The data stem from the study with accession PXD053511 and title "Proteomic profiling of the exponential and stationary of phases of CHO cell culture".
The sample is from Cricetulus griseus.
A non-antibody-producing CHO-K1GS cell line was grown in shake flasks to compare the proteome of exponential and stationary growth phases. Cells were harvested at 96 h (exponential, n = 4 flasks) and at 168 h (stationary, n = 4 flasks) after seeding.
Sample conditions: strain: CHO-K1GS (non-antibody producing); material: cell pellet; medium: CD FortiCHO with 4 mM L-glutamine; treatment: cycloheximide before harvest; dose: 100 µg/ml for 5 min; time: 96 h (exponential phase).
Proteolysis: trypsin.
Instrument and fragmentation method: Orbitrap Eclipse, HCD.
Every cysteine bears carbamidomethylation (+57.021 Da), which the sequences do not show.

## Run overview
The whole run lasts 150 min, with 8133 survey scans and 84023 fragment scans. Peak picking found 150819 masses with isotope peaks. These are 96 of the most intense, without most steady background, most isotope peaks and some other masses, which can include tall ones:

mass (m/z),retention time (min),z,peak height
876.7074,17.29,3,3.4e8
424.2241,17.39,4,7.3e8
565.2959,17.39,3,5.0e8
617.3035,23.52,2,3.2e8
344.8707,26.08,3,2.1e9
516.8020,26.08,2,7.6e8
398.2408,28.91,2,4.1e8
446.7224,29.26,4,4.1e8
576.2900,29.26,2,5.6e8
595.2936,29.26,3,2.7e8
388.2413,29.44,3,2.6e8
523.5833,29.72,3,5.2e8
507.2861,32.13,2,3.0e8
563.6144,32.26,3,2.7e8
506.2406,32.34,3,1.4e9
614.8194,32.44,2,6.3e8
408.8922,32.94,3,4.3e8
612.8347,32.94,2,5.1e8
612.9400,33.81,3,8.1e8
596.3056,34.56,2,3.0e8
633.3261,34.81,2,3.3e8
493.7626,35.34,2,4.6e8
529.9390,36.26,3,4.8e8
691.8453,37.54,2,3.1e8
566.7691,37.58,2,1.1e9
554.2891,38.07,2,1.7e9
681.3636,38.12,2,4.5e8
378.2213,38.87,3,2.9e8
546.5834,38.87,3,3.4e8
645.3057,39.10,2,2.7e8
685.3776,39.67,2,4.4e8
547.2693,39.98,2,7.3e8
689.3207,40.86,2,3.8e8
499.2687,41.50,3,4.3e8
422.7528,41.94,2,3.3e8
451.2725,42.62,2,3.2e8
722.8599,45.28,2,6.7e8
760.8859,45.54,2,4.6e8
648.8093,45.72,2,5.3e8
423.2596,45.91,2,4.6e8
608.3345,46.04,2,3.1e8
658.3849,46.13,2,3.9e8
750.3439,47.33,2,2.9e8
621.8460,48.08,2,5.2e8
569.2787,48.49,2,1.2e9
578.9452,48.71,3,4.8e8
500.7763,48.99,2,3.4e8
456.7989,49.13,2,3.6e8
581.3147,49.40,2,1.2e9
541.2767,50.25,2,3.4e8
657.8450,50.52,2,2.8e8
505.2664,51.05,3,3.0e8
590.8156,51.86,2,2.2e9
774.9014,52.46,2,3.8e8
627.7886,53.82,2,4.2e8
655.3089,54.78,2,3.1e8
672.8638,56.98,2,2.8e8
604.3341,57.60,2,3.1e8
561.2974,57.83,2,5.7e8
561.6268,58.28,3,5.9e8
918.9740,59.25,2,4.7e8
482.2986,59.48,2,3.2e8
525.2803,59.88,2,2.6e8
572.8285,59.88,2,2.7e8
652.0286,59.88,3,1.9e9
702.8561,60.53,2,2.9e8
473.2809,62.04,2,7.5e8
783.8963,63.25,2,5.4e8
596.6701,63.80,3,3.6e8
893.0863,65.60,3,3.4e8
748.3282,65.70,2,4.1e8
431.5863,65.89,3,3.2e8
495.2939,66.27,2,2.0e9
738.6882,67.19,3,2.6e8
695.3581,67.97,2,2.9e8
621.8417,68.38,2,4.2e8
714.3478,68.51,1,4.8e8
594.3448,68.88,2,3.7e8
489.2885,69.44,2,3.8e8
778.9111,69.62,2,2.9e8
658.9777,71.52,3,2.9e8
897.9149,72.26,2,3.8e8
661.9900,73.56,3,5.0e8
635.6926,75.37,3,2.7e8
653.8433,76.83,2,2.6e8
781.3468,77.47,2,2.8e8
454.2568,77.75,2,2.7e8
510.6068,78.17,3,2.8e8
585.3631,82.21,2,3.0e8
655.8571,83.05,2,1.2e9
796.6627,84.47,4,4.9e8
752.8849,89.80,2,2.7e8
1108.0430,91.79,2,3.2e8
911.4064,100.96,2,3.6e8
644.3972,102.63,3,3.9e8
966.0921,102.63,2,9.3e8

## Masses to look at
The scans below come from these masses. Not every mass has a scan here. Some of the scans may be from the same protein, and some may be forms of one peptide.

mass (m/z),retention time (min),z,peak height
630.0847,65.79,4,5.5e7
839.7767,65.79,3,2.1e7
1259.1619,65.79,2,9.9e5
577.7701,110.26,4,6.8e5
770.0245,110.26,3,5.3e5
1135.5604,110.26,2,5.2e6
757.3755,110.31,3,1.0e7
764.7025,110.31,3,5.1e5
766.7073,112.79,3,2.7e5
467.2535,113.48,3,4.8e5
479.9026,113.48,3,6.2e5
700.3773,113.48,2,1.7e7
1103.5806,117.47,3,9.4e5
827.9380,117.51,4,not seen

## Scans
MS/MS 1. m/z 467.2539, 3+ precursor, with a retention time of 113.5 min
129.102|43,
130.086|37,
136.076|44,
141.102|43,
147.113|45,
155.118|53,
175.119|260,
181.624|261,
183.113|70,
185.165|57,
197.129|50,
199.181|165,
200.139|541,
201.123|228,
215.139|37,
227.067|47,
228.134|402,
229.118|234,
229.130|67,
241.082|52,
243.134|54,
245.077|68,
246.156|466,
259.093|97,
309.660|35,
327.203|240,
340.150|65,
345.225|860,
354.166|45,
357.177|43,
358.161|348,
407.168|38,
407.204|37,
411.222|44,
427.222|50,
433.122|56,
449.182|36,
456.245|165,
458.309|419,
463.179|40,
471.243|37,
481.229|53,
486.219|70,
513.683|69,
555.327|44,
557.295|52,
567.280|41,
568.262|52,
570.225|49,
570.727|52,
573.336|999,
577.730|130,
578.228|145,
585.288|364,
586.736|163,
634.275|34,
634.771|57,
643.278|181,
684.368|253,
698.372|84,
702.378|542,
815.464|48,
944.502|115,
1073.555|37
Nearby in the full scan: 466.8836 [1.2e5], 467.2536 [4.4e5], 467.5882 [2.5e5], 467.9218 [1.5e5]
Peaks accounted for: 175.119 is y1 | 246.156 is y2 | 345.225 is y3 | 458.309 is y4 | 573.336 is y5 | 702.378 is y6 | 815.464 is y7 | 944.502 is y8 | 1073.555 is y9 | 228.134 is b2 | 327.203 is b3 | 456.245 is b4 | 585.288 is b5 | 698.372 is b6 | 229.130 is y2-NH3 | 555.327 is y5-H2O | 684.368 is y6-H2O | 567.280 is b5-H2O | 568.262 is b5-NH3 | 200.139 is a2 | 557.295 is a5 | 201.123 is VE-CO internal | 215.139 is EI-CO internal | 227.067 is ED-H2O internal | 229.118 is VE internal | 241.082 is EE-H2O internal | 243.134 is EI internal | 245.077 is ED internal | 259.093 is EE internal | 340.150 is VEE-H2O internal | 358.161 is VEE internal | 471.243 is IVEE internal
Top candidate: NIVEEIEDLVAR
Match confidence: near certain

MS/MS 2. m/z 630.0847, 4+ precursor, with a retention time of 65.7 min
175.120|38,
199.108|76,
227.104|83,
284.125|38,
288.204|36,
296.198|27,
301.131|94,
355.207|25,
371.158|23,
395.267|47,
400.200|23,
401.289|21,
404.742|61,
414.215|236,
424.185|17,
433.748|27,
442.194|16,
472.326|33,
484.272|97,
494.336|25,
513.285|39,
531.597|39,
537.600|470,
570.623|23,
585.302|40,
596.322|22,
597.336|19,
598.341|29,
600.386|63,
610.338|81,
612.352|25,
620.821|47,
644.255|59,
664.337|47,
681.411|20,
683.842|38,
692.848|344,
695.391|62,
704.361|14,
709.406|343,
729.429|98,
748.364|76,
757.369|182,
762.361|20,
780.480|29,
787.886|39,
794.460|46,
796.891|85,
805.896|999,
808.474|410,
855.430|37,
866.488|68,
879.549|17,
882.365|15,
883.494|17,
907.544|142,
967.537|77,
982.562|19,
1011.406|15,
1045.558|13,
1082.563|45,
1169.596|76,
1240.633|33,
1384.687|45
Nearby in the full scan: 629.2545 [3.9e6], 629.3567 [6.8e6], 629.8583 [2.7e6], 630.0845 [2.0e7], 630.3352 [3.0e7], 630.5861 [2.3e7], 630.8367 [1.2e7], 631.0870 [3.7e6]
Peaks accounted for: 175.120 is y1 | 288.204 is y2 | 401.289 is y3 | 472.326 is y4 | 600.386 is y5 | 729.429 is y6 | 866.488 is y7 | 433.748 is y7 2+ | 967.537 is y8 | 484.272 is y8 2+ | 1082.563 is y9 | 1169.596 is y10 | 585.302 is y10 2+ | 1240.633 is y11 | 620.821 is y11 2+ | 664.337 is y12 2+ | 1384.687 is y13 | 692.848 is y13 2+ | 757.369 is y14 2+ | 805.896 is y15 2+ | 537.600 is y15 3+ | 855.430 is y16 2+ | 570.623 is y16 3+ | 301.131 is b2 | 414.215 is b3 | 610.338 is b5 | 709.406 is b6 | 355.207 is b6 2+ | 808.474 is b7 | 404.742 is b7 2+ | 907.544 is b8 | 683.842 is y13-H2O 2+ | 748.364 is y14-H2O 2+ | 796.891 is y15-H2O 2+ | 681.411 is a6 | 780.480 is a7 | 879.549 is a8 | 199.108 is PE-CO internal | 227.104 is PE internal | 284.125 is PEG internal | 296.198 is PVV internal | 371.158 is PEGS internal | 395.267 is PVVV internal | 442.194 is PEGSA internal | 494.336 is PVVVV internal
Top candidate: YHIPVVVVPEGSASDTHEQAILR
Match confidence: near certain

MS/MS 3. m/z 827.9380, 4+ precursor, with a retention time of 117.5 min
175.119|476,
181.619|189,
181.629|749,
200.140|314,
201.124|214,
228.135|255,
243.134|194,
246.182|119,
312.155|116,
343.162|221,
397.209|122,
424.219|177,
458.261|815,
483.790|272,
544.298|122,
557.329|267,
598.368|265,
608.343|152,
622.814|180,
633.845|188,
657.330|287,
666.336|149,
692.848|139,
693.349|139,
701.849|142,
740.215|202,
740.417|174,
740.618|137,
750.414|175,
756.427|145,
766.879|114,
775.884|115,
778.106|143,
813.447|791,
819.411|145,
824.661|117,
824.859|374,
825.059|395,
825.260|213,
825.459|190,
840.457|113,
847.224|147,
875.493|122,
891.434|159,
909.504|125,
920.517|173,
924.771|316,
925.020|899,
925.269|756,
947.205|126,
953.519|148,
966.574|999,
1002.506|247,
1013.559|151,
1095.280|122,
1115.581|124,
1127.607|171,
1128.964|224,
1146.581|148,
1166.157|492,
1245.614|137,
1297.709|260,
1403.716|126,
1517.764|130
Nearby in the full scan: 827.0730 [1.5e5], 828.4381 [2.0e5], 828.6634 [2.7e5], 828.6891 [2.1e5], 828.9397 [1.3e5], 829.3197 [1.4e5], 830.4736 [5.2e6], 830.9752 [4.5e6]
Peaks accounted for: 246.182 is y2 | 458.261 is y4 | 557.329 is y5 | 756.427 is y7 | 813.447 is y8 | 1013.559 is y10 | 1127.607 is y11 | 1297.709 is y13 | 1002.506 is b9 | 1115.581 is b10 | 622.814 is b11 2+ | 666.336 is b12 2+ | 701.849 is b13 2+ | 909.504 is y9-NH3 | 312.155 is b6-NH3 2+ | 657.330 is b12-H2O 2+ | 692.848 is b13-H2O 2+ | 693.349 is b13-NH3 2+ | 766.879 is b14-NH3 2+ | 891.434 is b16-H2O 2+
Top candidate: ASLDRPFTNLESAFYSIVGLNSLGAQVPDVK
Match confidence: very likely

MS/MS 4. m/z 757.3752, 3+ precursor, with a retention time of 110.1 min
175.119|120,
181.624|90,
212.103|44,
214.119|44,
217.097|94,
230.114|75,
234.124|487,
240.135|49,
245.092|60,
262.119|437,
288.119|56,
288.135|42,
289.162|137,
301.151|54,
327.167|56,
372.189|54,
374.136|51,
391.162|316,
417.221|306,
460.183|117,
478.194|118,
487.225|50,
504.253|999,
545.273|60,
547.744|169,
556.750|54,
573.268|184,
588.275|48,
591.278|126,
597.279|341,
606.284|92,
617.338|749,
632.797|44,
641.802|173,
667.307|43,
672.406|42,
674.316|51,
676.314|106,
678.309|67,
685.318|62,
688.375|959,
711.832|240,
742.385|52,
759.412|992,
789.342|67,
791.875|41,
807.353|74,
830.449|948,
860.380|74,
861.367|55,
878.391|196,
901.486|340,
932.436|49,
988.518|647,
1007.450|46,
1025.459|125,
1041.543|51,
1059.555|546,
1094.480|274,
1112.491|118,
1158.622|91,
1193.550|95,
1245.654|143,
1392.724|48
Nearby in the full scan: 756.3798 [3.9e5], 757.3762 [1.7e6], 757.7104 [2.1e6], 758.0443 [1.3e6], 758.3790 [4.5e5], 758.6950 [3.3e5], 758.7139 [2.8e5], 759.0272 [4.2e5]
Peaks accounted for: 175.119 is y1 | 289.162 is y2 | 417.221 is y3 | 504.253 is y4 | 617.338 is y5 | 688.375 is y6 | 759.412 is y7 | 830.449 is y8 | 901.486 is y9 | 988.518 is y10 | 1059.555 is y11 | 1158.622 is y12 | 1245.654 is y13 | 1392.724 is y14 | 262.119 is b2 | 391.162 is b3 | 478.194 is b4 | 591.278 is b5 | 678.309 is b6 | 807.353 is b7 | 878.391 is b8 | 1025.459 is b9 | 1112.491 is b10 | 487.225 is y4-NH3 | 742.385 is y7-NH3 | 1041.543 is y11-H2O | 245.092 is b2-NH3 | 374.136 is b3-NH3 | 460.183 is b4-H2O | 573.268 is b5-H2O | 789.342 is b7-H2O | 860.380 is b8-H2O | 861.367 is b8-NH3 | 1007.450 is b9-H2O | 1094.480 is b10-H2O | 1193.550 is b11-H2O | 234.124 is a2 | 212.103 is ASA-H2O internal | 214.119 is AAA internal | 230.114 is ASA internal | 288.119 is SEA internal | 301.151 is ASAA internal
Top candidate: NFESLSEAFSVASAAAALSQNR
Match confidence: near certain

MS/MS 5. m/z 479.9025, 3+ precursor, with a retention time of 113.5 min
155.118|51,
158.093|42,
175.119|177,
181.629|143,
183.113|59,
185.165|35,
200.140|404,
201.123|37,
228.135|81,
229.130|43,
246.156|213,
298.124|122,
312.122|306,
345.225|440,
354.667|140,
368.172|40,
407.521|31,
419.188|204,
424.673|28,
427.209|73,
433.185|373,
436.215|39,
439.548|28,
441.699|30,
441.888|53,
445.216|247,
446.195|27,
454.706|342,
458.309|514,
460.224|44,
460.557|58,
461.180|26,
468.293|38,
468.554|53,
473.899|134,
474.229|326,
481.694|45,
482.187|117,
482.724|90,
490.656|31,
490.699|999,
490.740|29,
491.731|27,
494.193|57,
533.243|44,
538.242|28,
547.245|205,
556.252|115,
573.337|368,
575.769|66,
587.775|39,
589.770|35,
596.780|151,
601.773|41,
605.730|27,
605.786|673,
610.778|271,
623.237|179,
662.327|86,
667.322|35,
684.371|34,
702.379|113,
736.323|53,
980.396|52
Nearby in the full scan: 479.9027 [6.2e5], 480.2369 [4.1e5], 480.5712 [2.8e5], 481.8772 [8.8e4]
Compared with scan 1, the neutral mass is about 37.95 Da heavier. The peaks in common include that scan's b2, y1, y2, y3, y4, y5 and y6. Shifted by that mass: that scan's b4 to 494.193, b5 to 623.237, b6 to 736.323.
Peaks accounted for: 175.119 is y1 | 246.156 is y2 | 345.225 is y3 | 458.309 is y4 | 573.337 is y5 | 702.379 is y6 | 556.252 is y9 2+ | 605.786 is y10 2+ | 662.327 is y11 2+ | 441.888 is y11 3+ | 228.135 is b2 | 494.193 is b4 | 623.237 is b5 | 736.323 is b6 | 980.396 is b8 | 158.093 is y1-NH3 | 229.130 is y2-NH3 | 684.371 is y6-H2O | 547.245 is y9-H2O 2+ | 596.780 is y10-H2O 2+ | 200.140 is a2 | 473.899 is prec-H2O 3+ | 474.229 is prec-NH3 3+
Top candidate: NIVEEIEDLVAR with a calcium ion in place of two protons (+37.947 Da); the site is not settled
Match confidence: very likely

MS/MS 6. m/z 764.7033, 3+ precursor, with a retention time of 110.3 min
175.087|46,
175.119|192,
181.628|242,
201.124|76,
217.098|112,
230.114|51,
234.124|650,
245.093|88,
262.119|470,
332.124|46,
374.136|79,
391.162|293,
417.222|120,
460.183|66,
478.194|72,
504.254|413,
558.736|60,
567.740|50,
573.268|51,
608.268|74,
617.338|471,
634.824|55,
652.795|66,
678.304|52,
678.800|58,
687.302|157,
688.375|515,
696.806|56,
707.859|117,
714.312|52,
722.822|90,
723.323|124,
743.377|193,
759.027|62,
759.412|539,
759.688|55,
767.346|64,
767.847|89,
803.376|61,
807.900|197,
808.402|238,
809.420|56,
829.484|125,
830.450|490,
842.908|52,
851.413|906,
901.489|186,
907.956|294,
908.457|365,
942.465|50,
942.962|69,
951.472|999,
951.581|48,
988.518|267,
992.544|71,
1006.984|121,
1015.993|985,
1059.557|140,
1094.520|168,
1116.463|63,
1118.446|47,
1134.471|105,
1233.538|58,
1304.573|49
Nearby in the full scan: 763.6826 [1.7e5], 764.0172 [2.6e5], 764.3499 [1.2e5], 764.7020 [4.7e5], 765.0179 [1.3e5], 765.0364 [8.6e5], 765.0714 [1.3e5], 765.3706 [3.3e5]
Peaks accounted for: none
Top candidate: unidentified

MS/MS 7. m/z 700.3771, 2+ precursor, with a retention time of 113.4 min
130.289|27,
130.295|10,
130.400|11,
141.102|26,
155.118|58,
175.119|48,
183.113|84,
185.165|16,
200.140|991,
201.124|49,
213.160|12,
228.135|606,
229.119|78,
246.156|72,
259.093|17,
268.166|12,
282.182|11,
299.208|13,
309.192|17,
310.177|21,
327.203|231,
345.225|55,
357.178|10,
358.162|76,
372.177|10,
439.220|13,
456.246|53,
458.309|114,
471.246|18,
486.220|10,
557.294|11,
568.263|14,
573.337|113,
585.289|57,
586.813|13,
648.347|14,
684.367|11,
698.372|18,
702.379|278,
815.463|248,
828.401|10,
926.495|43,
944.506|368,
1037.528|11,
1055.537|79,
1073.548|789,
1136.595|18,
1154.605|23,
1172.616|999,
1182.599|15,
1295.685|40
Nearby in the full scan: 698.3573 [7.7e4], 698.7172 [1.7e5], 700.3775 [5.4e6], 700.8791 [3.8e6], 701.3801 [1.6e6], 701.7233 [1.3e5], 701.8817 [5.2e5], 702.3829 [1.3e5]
The same neutral mass as scan 1, in a different charge state and at about the same time. Recurring here: that scan's y2, y3, y4, y5, y6, y7, y8 and y9.
Peaks accounted for: 175.119 is y1 | 246.156 is y2 | 345.225 is y3 | 458.309 is y4 | 573.337 is y5 | 702.379 is y6 | 815.463 is y7 | 944.506 is y8 | 1073.548 is y9 | 1172.616 is y10 | 586.813 is y10 2+ | 228.135 is b2 | 327.203 is b3 | 456.246 is b4 | 585.289 is b5 | 698.372 is b6 | 1055.537 is b9 | 1154.605 is b10 | 684.367 is y6-H2O | 926.495 is y8-H2O | 309.192 is b3-H2O | 310.177 is b3-NH3 | 439.220 is b4-NH3 | 568.263 is b5-NH3 | 1136.595 is b10-H2O | 200.140 is a2 | 299.208 is a3 | 557.294 is a5 | 185.165 is IV-CO internal | 201.124 is VE-CO internal | 213.160 is IV internal | 229.119 is VE internal | 259.093 is EE internal | 358.162 is VEE internal | 372.177 is EEI internal | 471.246 is IVEE internal
Top candidate: NIVEEIEDLVAR
Match confidence: near certain

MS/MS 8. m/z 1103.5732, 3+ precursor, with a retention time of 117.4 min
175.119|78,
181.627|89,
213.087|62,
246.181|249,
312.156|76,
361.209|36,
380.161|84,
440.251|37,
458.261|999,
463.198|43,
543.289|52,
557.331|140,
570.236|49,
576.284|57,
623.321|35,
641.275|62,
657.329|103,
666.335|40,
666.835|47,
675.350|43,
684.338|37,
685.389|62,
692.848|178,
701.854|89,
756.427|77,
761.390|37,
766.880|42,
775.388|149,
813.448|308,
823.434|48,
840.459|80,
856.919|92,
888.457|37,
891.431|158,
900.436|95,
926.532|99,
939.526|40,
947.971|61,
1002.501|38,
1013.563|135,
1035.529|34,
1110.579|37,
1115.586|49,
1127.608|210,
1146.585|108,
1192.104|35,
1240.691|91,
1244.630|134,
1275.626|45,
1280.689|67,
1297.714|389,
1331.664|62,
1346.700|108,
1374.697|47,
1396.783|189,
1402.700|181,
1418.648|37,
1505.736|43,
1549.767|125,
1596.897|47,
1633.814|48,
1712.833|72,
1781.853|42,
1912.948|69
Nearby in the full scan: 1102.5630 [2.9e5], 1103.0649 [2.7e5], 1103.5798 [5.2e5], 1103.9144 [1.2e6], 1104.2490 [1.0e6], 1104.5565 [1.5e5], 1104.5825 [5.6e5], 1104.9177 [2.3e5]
Same neutral mass as scan 3, in a different charge state and at about the same time. The peaks in common include that scan's y2, y4, y5, y7, y8, y10, y11 and y13.
Peaks accounted for: 246.181 is y2 | 361.209 is y3 | 458.261 is y4 | 557.331 is y5 | 685.389 is y6 | 756.427 is y7 | 813.448 is y8 | 926.532 is y9 | 1013.563 is y10 | 1127.608 is y11 | 1240.691 is y12 | 1297.714 is y13 | 1396.783 is y14 | 1596.897 is y16 | 543.289 is b5 | 888.457 is b8 | 1002.501 is b9 | 1115.586 is b10 | 1244.630 is b11 | 1331.664 is b12 | 666.335 is b12 2+ | 1402.700 is b13 | 701.854 is b13 2+ | 1549.767 is b14 | 775.388 is b14 2+ | 1712.833 is b15 | 856.919 is b15 2+ | 900.436 is b16 2+ | 1912.948 is b17 | 1192.104 is b22 2+ | 440.251 is y4-H2O | 1110.579 is y11-NH3 | 1280.689 is y13-NH3 | 623.321 is b6-NH3 | 657.329 is b12-H2O 2+ | 692.848 is b13-H2O 2+ | 766.880 is b14-NH3 2+ | 1781.853 is b16-H2O | 891.431 is b16-H2O 2+ | 947.971 is b17-H2O 2+ | 1374.697 is a13 | 213.087 is PD internal | 312.156 is VPD internal | 666.835 is b12 2+ iso1
Top candidate: ASLDRPFTNLESAFYSIVGLNSLGAQVPDVK
Match confidence: very likely

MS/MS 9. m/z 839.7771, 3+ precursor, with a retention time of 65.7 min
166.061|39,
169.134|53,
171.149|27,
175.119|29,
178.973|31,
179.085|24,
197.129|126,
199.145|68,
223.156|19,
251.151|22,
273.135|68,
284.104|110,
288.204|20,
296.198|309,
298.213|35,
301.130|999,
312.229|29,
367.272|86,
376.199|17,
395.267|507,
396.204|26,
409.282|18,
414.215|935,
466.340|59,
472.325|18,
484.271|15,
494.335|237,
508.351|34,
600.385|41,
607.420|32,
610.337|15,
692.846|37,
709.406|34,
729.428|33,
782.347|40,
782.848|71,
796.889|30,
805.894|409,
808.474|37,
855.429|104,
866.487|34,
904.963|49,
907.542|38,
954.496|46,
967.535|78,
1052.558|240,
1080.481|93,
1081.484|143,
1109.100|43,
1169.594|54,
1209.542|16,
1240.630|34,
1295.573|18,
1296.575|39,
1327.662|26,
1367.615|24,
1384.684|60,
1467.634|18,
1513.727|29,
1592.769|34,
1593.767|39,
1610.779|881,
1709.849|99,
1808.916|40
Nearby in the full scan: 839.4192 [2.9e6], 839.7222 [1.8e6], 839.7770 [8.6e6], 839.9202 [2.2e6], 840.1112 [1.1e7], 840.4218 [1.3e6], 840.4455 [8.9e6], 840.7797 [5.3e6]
The same neutral mass as scan 2, at another charge and at about the same time. Shared peaks include scan 2's y8, y8 2+, y10, y11, y13, y13 2+, y15 2+ and y16 2+.
Peaks accounted for: 175.119 is y1 | 288.204 is y2 | 472.325 is y4 | 600.385 is y5 | 729.428 is y6 | 866.487 is y7 | 967.535 is y8 | 484.271 is y8 2+ | 1169.594 is y10 | 1240.630 is y11 | 1327.662 is y12 | 1384.684 is y13 | 692.846 is y13 2+ | 1513.727 is y14 | 1610.779 is y15 | 805.894 is y15 2+ | 1709.849 is y16 | 855.429 is y16 2+ | 1808.916 is y17 | 904.963 is y17 2+ | 954.496 is y18 2+ | 1052.558 is y20 2+ | 1109.100 is y21 2+ | 301.130 is b2 | 414.215 is b3 | 610.337 is b5 | 709.406 is b6 | 808.474 is b7 | 907.542 is b8 | 1592.769 is y15-H2O | 1593.767 is y15-NH3 | 796.889 is y15-H2O 2+ | 396.204 is b3-H2O | 273.135 is a2 | 169.134 is PV-CO internal | 171.149 is VV-CO internal | 197.129 is PV internal | 199.145 is VV internal | 223.156 is HI-CO internal | 251.151 is HI internal | 296.198 is PVV internal | 298.213 is VVV internal | 395.267 is PVVV internal | 409.282 is IPVV internal | 494.335 is PVVVV internal
Top candidate: YHIPVVVVPEGSASDTHEQAILR
Match confidence: near certain

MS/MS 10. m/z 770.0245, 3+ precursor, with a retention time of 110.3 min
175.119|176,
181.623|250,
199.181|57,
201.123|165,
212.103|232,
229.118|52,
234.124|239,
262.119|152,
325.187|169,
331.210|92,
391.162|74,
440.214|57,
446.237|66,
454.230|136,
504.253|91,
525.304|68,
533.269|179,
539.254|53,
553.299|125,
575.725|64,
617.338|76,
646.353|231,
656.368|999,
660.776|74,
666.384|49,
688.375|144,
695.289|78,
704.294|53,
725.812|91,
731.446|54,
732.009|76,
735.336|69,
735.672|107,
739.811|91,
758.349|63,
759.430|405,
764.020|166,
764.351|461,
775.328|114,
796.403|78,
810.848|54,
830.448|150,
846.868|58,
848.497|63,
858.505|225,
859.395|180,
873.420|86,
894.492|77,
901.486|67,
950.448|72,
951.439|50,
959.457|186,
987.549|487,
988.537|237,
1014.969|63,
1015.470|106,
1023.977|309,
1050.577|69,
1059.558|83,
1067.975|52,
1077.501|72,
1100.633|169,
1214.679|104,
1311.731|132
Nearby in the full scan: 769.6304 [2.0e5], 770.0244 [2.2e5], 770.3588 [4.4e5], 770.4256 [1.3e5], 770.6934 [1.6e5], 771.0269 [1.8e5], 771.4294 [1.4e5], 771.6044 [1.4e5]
Peaks accounted for: 175.119 is y1 | 504.253 is y4 | 617.338 is y5 | 688.375 is y6 | 830.448 is y8 | 901.486 is y9 | 1059.558 is y11 | 859.395 is y17 2+ | 959.457 is y19 2+ | 1023.977 is y20 2+ | 732.009 is y21 3+ | 262.119 is b2 | 391.162 is b3 | 950.448 is y19-H2O 2+ | 1014.969 is y20-H2O 2+ | 1015.470 is y20-NH3 2+ | 234.124 is a2 | 764.020 is prec-H2O 3+ | 764.351 is prec-NH3 3+
Top candidate: NFESLSEAFSVASAAAALSQNR with a calcium ion in place of two protons (+37.947 Da) (unlocalised)
Match confidence: toss-up

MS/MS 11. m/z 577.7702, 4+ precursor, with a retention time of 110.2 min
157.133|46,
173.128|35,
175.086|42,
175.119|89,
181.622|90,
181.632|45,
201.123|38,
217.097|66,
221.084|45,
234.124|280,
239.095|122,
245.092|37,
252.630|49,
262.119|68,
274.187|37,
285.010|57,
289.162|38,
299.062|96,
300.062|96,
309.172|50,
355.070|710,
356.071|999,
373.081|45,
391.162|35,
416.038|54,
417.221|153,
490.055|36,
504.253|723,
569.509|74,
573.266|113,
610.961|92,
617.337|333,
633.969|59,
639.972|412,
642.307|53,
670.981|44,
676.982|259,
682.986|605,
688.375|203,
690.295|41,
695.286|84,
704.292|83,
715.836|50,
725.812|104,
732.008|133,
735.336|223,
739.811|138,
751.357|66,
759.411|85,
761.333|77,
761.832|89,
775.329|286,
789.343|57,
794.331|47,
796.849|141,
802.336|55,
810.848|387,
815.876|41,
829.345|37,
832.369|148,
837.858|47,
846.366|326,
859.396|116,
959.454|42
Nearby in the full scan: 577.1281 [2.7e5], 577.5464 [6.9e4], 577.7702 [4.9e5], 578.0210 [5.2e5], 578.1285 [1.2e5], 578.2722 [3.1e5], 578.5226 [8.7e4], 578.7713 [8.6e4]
Peaks accounted for: none
Top candidate: not identified

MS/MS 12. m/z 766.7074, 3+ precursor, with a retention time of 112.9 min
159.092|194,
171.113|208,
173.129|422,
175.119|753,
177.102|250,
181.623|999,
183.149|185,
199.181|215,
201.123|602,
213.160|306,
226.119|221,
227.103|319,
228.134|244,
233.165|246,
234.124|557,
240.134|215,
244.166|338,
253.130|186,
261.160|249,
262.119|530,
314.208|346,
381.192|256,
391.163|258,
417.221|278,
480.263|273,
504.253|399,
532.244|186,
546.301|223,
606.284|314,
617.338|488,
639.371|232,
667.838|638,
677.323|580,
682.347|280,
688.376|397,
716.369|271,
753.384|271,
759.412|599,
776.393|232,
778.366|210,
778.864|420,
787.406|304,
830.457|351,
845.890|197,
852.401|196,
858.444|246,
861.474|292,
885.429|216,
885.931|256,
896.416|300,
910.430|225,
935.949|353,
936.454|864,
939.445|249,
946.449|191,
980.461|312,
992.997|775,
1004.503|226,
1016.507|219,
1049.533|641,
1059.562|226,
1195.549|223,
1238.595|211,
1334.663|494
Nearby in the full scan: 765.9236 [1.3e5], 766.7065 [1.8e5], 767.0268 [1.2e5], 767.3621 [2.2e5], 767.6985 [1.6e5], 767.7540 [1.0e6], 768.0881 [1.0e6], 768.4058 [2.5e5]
Peaks accounted for: none
Top candidate: unidentified

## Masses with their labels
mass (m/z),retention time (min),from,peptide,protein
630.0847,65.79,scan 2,YHIPVVVVPEGSASDTHEQAILR,Rpn2
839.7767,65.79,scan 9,YHIPVVVVPEGSASDTHEQAILR,Rpn2
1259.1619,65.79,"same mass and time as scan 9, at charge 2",YHIPVVVVPEGSASDTHEQAILR,Rpn2
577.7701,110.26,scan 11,unknown,-
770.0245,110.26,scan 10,"NFESLSEAFSVASAAAALSQNR plus a calcium ion in place of two protons (+37.947 Da), site not determined (only a guess)","Rpn2, if the peptide is right"
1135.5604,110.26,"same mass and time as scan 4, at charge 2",NFESLSEAFSVASAAAALSQNR,Rpn2
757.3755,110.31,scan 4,NFESLSEAFSVASAAAALSQNR,Rpn2
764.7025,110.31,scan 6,unknown,-
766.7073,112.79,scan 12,unknown,-
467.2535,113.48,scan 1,NIVEEIEDLVAR,Rpn2
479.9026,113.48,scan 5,NIVEEIEDLVAR with a calcium ion in place of two protons (+37.947 Da) (unlocalised),Rpn2
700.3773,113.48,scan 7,NIVEEIEDLVAR,Rpn2
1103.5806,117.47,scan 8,ASLDRPFTNLESAFYSIVGLNSLGAQVPDVK,Rpn2
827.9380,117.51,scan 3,ASLDRPFTNLESAFYSIVGLNSLGAQVPDVK,Rpn2

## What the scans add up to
- Scans 1, 2, 3, 4, 5, 7, 8 and 9: 4 peptides of Dolichyl-diphosphooligosaccharide--protein glycosyltransferase subunit 2 (Rpn2, A0A9J7G620). These scans cover residues 39-69, 179-190 and 245-289 of its 660 residues. Scan 10 may belong here too.